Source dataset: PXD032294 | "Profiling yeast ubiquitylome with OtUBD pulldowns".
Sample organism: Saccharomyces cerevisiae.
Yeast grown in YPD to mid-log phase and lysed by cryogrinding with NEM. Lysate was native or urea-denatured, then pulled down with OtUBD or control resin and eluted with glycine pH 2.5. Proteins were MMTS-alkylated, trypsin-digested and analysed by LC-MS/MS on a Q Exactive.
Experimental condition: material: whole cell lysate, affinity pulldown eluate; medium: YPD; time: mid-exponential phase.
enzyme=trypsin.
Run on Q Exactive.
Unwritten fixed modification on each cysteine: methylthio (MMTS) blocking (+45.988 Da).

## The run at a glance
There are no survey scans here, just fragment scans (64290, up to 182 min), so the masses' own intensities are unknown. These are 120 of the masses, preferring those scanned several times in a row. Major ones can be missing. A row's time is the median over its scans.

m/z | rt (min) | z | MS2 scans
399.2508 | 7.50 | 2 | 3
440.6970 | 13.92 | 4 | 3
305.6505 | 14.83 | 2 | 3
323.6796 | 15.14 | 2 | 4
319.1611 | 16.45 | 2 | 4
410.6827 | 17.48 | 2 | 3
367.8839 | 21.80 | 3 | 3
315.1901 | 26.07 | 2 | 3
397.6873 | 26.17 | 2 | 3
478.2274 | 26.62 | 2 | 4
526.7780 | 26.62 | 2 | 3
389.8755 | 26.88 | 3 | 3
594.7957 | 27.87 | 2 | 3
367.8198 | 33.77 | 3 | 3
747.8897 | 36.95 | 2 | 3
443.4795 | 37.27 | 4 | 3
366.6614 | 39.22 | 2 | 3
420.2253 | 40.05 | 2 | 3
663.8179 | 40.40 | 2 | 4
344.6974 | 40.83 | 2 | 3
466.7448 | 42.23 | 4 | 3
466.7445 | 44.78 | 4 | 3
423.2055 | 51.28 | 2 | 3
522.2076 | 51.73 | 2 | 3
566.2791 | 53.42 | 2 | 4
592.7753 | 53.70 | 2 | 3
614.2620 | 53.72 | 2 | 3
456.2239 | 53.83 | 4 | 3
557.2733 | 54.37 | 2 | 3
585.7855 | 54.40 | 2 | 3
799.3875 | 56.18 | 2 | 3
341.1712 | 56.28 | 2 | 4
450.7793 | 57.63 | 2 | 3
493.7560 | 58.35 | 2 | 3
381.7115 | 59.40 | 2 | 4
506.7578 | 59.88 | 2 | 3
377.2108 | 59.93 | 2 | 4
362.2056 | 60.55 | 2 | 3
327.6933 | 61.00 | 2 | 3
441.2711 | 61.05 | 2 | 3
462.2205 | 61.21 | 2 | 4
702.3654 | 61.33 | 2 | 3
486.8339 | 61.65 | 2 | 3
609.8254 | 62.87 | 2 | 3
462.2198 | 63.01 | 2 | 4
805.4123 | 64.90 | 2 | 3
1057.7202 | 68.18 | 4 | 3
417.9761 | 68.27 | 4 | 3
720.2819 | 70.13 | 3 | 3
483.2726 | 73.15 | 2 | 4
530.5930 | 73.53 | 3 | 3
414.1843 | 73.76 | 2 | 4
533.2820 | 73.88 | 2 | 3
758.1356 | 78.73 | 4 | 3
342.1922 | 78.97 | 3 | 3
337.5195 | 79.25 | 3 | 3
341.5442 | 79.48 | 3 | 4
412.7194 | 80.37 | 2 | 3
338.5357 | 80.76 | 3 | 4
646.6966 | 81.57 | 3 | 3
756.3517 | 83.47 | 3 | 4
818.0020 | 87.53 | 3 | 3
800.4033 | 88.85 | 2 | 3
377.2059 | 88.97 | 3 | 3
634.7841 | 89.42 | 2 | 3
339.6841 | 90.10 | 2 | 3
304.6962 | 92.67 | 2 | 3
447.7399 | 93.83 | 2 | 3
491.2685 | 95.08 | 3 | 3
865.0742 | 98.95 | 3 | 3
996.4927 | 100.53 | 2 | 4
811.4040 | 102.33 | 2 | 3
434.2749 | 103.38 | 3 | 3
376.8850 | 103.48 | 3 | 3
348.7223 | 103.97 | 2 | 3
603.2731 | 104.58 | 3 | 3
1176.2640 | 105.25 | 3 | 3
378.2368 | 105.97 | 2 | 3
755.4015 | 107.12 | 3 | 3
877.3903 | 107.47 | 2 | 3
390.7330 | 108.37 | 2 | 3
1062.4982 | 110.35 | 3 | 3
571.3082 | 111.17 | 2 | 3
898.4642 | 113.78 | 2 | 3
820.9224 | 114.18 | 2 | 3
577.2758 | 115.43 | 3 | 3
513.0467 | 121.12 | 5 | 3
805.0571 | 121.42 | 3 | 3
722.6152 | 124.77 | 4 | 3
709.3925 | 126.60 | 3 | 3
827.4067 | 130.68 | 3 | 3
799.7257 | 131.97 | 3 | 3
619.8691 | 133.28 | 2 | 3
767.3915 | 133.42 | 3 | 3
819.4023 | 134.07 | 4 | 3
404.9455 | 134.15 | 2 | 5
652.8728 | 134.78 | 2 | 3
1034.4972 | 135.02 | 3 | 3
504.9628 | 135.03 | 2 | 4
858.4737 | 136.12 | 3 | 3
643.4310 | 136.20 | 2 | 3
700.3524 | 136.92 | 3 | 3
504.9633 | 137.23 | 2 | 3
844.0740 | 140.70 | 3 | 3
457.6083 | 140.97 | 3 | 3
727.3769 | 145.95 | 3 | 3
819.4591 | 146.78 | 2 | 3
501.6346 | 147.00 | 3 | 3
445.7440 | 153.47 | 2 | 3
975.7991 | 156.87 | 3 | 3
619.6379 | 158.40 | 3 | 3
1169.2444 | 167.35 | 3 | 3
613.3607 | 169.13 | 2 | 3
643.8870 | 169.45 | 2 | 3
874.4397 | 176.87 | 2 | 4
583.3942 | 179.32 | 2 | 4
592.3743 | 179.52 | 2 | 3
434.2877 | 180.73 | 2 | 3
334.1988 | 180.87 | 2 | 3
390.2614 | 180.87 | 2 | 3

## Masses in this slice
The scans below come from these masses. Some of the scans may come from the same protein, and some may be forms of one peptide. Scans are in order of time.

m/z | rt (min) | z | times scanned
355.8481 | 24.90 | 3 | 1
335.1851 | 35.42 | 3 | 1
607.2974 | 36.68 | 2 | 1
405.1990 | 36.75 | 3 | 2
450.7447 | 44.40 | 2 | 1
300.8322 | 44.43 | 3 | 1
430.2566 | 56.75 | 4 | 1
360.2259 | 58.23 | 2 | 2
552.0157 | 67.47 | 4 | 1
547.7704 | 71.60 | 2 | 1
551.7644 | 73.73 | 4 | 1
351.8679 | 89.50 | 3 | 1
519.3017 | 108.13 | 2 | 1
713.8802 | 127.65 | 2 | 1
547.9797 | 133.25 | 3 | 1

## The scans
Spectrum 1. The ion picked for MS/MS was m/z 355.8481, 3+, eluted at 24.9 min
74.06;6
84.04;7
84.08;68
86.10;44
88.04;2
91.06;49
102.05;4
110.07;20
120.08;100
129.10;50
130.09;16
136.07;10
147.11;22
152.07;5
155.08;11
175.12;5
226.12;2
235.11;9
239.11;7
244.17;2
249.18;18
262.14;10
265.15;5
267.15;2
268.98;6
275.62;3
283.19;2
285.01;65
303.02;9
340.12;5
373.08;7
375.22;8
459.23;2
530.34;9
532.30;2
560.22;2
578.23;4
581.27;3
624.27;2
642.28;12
Likeliest peptide: THSDHIIDK
How sure: 0.99
Protein: Protein DSE3 (DSE3, Q08729)
Explained peaks: K-NH3 immonium 84.08; y1-H2O 129.10; L/I immonium 86.10; y1 147.11; H immonium 110.07; y1-NH3 130.09; y2 262.14; y3 375.22; b2 239.11; y1++ 74.06; int HSD 340.12; b5 578.23; D immonium 88.04; b5-H2O 560.22

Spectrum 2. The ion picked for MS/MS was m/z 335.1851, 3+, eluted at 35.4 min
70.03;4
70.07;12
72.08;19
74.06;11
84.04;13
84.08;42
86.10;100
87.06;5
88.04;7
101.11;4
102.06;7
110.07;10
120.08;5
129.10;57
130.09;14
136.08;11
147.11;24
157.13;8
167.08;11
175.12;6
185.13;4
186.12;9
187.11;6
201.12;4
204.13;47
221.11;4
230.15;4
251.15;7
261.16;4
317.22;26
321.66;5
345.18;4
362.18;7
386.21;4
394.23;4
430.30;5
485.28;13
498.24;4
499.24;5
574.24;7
Likeliest peptide: TKDNN(+0.98)LLGK
How sure: 0.50
Next best: TKDN(+0.98)NLLGK [0.45]
Protein: Heat shock protein SSA2 (SSA2, P10592) (or a close relative)
Explained peaks (top candidate): L/I immonium 86.10; y1-H2O 129.10; y2 204.13; K-NH3 immonium 84.08; y3 317.22; y1 147.11; y1-NH3 130.09; y1++ 74.06; y2-H2O 186.12; b5 574.24; D immonium 88.04; y2-NH3 187.11; N immonium 87.06; y4 430.30; K immonium 101.11; b2 230.15; b3 345.18

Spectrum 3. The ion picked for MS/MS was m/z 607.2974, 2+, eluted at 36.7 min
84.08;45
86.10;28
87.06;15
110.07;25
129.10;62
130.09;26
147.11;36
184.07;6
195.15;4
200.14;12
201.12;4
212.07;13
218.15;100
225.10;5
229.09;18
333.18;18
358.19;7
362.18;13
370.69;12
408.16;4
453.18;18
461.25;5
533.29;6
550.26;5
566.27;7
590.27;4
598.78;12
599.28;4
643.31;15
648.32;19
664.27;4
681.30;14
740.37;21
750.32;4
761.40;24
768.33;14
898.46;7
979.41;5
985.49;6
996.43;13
Likeliest peptide: NNSHLDSIDAK
How sure: 0.90
Protein: Phenylalanine--tRNA ligase alpha subunit (FRS2, P15625)
Explained peaks: y2 218.15; y1-H2O 129.10; K-NH3 immonium 84.08; y1 147.11; L/I immonium 86.10; y1-NH3 130.09; H immonium 110.07; y7 761.40; y6 648.32; y3 333.18; b2 229.09; b4 453.18; a1 87.06; b6 681.30; b7 768.33; b2-NH3 212.07; b9 996.43; p-NH3++ 598.78; y2-H2O 200.14; y8 898.46; b5 566.27; y9 985.49; y5 533.29; b9-NH3 979.41; int SH 225.10; y10++ 550.26; y2-NH3 201.12; b7-H2O 750.32; b6-NH3 664.27

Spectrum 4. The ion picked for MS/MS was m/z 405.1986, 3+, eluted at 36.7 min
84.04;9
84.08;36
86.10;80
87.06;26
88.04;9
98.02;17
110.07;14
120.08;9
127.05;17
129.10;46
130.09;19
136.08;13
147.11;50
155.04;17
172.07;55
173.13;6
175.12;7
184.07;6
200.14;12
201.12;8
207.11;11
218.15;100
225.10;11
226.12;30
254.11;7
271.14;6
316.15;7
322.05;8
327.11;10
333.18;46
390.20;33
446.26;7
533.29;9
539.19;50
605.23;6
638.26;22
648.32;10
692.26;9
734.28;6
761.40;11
The same neutral mass as scan 3, at another charge and at about the same time. Shared peaks include scan 3's y1, y2, y3, y5, y6 and y7.
Likeliest peptide: NNSHLDSIDAK
How sure: 0.99
Protein: Phenylalanine--tRNA ligase alpha subunit (FRS2, P15625)
Explained peaks: y2 218.15; L/I immonium 86.10; y1 147.11; y3 333.18; y1-H2O 129.10; K-NH3 immonium 84.08; a1 87.06; y1-NH3 130.09; H immonium 110.07; y2-H2O 200.14; y7 761.40; int SH 225.10; y6 648.32; y5 533.29; D immonium 88.04; y2-NH3 201.12; y4 446.26; y3-NH3 316.15
Looks chimeric with: GNVCGDAK/2 at m/z 405.17, with b2 172.07; b3 271.14; y4 390.20; y5 539.19; y6 638.26

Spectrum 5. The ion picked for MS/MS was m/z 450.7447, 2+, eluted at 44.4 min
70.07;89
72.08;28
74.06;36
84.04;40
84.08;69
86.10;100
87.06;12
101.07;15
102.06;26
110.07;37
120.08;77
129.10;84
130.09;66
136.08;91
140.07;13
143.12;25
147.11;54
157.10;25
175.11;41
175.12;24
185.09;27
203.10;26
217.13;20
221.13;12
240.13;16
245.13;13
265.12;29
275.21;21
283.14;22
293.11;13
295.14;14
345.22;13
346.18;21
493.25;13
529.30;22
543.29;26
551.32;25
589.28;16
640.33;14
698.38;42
Likeliest peptide: TTFFEKK
How sure: 0.99
Protein: Ribonucleoside-diphosphate reductase small chain 2 (RNR4, P49723)
Explained peaks: y1-H2O 129.10; F immonium 120.08; K-NH3 immonium 84.08; y1-NH3 130.09; y1 147.11; y5 698.38; a2 175.11; E-H2O immonium 84.04; a1 74.06; b2-H2O 185.09; b2 203.10; E immonium 102.06; y4 551.32; y2 275.21

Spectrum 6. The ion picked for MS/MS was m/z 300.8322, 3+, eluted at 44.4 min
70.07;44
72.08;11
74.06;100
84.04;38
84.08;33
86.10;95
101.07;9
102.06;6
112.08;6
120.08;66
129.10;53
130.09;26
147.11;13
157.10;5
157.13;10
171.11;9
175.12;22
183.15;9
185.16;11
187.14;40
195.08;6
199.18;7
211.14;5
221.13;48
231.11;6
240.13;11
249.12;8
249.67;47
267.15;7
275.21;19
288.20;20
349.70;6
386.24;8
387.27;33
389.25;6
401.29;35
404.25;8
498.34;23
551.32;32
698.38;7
Same neutral mass as scan 5, at another charge and at about the same time. The peaks in common include scan 5's y1, y2, y4 and y5.
Likeliest peptide: TTFFEKK
How sure: 0.99
Protein: Ribonucleoside-diphosphate reductase small chain 2 (RNR4, P49723)
Explained peaks: y1++ 74.06; F immonium 120.08; y1-H2O 129.10; E-H2O immonium 84.04; K-NH3 immonium 84.08; y4 551.32; y1-NH3 130.09; y2 275.21; y1 147.11; y3 404.25; y3-H2O 386.24; y5 698.38; y6+++ 267.15; y5++ 349.70; E immonium 102.06

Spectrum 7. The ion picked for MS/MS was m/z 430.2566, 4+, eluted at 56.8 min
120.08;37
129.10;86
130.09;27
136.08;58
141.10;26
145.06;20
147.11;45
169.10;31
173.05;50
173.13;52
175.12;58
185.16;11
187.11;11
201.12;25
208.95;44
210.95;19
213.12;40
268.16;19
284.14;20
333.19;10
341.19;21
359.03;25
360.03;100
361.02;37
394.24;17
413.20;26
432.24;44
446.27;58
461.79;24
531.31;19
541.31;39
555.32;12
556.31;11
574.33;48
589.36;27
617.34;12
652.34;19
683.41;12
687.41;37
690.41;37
Likeliest peptide: RPTLSKPAVVQSLGHK
How sure: 0.90
Protein: Protein DSE3 (DSE3, Q08729)
Explained peaks: y1-H2O 129.10; y1 147.11; y5 541.31; y1-NH3 130.09; y3 341.19; y6-NH3 652.34; b5 555.32; b6 683.41

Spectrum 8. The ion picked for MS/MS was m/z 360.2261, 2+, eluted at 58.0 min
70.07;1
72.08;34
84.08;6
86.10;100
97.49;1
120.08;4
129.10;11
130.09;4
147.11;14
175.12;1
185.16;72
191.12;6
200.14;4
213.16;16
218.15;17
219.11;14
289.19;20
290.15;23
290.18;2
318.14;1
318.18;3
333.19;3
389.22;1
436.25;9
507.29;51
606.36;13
Likeliest peptide: LVAFAAK
How sure: 0.99
Protein: Ribonucleoside-diphosphate reductase small chain 2 (RNR4, P49723)
Explained peaks: L/I immonium 86.10; a2 185.16; y5 507.29; V immonium 72.08; int AFA 290.15; y3 289.19; y2 218.15; b2 213.16; y1 147.11; int AF 219.11; y6 606.36; y1-H2O 129.10; y4 436.25; K-NH3 immonium 84.08; int AF-CO 191.12; y2-H2O 200.14; F immonium 120.08; y1-NH3 130.09; int VAF 318.18; int VAFA 389.22

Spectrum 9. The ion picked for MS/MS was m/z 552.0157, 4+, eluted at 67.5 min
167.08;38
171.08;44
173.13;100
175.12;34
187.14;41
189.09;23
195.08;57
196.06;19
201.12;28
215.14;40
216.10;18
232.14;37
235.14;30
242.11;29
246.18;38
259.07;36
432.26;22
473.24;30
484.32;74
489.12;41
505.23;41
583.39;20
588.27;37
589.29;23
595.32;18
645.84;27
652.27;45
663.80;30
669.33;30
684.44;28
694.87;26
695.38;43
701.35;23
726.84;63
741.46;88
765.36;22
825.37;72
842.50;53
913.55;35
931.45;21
Likeliest peptide: HDMKEAEKDEILLM(+15.99)ENSR as its M+1 isotope
How sure: 0.90
Protein: Ribonucleoside-diphosphate reductase small chain 2 (RNR4, P49723)
Explained peaks: y5 652.27; y4 505.23; y5-CH4SO 588.27; y1 175.12; b11++ 663.80; y6-CH4SO 701.35; y6 765.36

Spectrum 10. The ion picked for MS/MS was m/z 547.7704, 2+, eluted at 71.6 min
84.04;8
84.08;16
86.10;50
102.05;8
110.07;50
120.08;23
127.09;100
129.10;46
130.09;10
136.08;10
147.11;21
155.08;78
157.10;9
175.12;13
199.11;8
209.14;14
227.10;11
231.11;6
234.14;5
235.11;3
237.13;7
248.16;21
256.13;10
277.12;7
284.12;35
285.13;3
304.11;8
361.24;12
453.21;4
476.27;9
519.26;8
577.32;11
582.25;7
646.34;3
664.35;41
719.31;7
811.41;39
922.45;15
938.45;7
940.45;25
Likeliest peptide: GPEFSTDLTK
How sure: 0.99
Protein: Phenylalanine--tRNA ligase alpha subunit (FRS2, P15625)
Explained peaks: a2 127.09; b2 155.08; L/I immonium 86.10; y1-H2O 129.10; y6 664.35; y7 811.41; b3 284.12; y8 940.45; F immonium 120.08; y1 147.11; y2 248.16; K-NH3 immonium 84.08; y8-H2O 922.45; y3 361.24; int PE 227.10; y5 577.32; y1-NH3 130.09; a3 256.13; y4 476.27; E immonium 102.05; int STD 304.11; int PE-CO 199.11; E-H2O immonium 84.04; y9++ 519.26; int EF 277.12; int FS 235.11; y6-H2O 646.34

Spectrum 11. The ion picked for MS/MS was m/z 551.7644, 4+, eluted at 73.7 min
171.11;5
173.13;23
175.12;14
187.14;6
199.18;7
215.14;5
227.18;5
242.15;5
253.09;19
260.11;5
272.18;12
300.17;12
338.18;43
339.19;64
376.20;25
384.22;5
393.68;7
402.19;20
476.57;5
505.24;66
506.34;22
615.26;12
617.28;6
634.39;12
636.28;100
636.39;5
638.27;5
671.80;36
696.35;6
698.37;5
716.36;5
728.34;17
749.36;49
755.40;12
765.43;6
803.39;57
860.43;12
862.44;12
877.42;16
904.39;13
Likeliest peptide: HDM(+15.99)KEAEKDEILLMENSR
How sure: 0.90
Protein: Ribonucleoside-diphosphate reductase small chain 2 (RNR4, P49723)
Explained peaks: y5 636.28; y4 505.24; y6 749.36; b11++ 671.80; y3 376.20; b2 253.09; b12++ 728.34; y1 175.12; b10++ 615.26; y7 862.44; int IL-CO 199.18; int IL 227.18

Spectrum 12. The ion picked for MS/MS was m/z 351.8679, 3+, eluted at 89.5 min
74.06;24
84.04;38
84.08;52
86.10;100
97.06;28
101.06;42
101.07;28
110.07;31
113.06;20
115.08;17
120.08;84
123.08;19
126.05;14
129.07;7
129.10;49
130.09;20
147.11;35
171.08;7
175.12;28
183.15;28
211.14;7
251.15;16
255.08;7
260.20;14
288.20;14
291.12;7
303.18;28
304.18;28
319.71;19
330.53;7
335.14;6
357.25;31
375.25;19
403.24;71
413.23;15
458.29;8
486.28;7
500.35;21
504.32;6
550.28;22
Likeliest peptide: RFVM(+15.99)FPIK
How sure: 0.99
Protein: Ribonucleoside-diphosphate reductase small chain 2 (RNR4, P49723)
Explained peaks: L/I immonium 86.10; F immonium 120.08; b3 403.24; K-NH3 immonium 84.08; y1-H2O 129.10; y1 147.11; y3 357.25; int PI-CO 183.15; b2 304.18; y1++ 74.06; b4 550.28; y1-NH3 130.09; a3 375.25; y2 260.20; p-CH4SO+++ 330.53; b4-CH4SO 486.28; int PI 211.14; y4 504.32

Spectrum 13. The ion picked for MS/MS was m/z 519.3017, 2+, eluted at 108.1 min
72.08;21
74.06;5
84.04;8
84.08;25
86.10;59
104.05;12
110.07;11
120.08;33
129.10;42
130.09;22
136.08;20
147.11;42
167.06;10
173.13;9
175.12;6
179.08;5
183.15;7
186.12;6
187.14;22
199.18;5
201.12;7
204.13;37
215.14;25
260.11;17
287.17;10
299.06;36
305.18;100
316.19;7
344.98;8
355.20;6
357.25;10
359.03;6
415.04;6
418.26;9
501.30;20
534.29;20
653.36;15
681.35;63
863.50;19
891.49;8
Against scan 12, this peptide measures about 15.99 Da lighter. The peaks in common include that scan's y1 and y3. Shifted by that mass: that scan's b4 to 534.29.
Likeliest peptide: RFVMFPIK
How sure: 0.90
Protein: Ribonucleoside-diphosphate reductase small chain 2 (RNR4, P49723)
Explained peaks: b5 681.35; L/I immonium 86.10; y1 147.11; y1-H2O 129.10; F immonium 120.08; K-NH3 immonium 84.08; y1-NH3 130.09; V immonium 72.08; b4 534.29; a7 863.50; a5 653.36; M immonium 104.05; y3 357.25; b7 891.49

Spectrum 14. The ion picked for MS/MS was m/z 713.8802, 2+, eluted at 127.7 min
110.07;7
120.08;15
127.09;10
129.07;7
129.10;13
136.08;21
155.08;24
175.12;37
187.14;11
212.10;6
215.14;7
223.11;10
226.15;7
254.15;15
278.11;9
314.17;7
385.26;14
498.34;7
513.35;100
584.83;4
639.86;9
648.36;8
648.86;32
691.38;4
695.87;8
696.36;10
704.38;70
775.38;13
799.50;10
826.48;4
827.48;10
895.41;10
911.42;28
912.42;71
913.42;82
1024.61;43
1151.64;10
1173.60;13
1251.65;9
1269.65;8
Likeliest peptide: GPVCPQSTILPLR
How sure: 0.99
Protein: Protein DSE3 (DSE3, Q08729)
Explained peaks: y9 1024.61; y1 175.12; b9-H2O 911.42; b2 155.08; b3 254.15; y3 385.26; y10 1173.60; y7 799.50; a2 127.09; y4 498.34; a3 226.15

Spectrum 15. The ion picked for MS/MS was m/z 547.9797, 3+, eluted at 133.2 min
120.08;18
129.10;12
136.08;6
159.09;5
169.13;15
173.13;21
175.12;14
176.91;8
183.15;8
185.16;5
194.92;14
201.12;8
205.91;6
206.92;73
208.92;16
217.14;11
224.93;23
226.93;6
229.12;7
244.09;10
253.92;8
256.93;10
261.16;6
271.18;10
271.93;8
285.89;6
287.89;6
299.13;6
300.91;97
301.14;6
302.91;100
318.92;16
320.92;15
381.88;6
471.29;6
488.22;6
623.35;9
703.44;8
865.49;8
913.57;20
Likeliest peptide: LMDQIQPIIDSLKK
How sure: 0.60
Next best: other [0.40]
Protein: Transcription initiation factor IIE subunit alpha (TFA1, P36100), if the peptide is right
Explained peaks: y8 913.57; y1-H2O 129.10; a2 217.14; y6 703.44; b4 488.22

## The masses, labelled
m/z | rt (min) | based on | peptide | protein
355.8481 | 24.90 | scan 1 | THSDHIIDK | DSE3
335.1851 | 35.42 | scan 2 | TKDNN(+0.98)LLGK (site uncertain) | SSA2 (or a close relative)
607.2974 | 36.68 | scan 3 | NNSHLDSIDAK | FRS2
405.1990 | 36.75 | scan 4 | NNSHLDSIDAK | FRS2
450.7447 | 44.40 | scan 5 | TTFFEKK | RNR4
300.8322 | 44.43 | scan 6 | TTFFEKK | RNR4
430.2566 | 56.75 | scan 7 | RPTLSKPAVVQSLGHK | DSE3
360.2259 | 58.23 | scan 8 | LVAFAAK | RNR4
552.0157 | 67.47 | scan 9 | HDMKEAEKDEILLM(+15.99)ENSR as its M+1 isotope | RNR4
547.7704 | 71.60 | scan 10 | GPEFSTDLTK | FRS2
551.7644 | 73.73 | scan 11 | HDM(+15.99)KEAEKDEILLMENSR | RNR4
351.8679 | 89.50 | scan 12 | RFVM(+15.99)FPIK | RNR4
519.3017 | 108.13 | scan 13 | RFVMFPIK | RNR4
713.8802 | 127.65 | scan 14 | GPVCPQSTILPLR | DSE3
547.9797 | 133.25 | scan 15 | LMDQIQPIIDSLKK (uncertain) | TFA1, if the peptide is right

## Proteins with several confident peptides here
- Scans 1, 7 and 14: 3 peptides of Protein DSE3 (DSE3, Q08729). These scans cover residues 105-117 and 134-158 of its 430 residues.
- Scans 3, 4 and 10: 2 peptides of Phenylalanine--tRNA ligase alpha subunit (FRS2, P15625). These scans cover residues 147-157 and 181-190 of its 503 residues.
- Scans 5, 6, 8, 9, 11, 12 and 13: 4 peptides of Ribonucleoside-diphosphate reductase small chain 2 (RNR4, P49723). These scans cover residues 16-41, 179-185 and 313-319 of its 345 residues.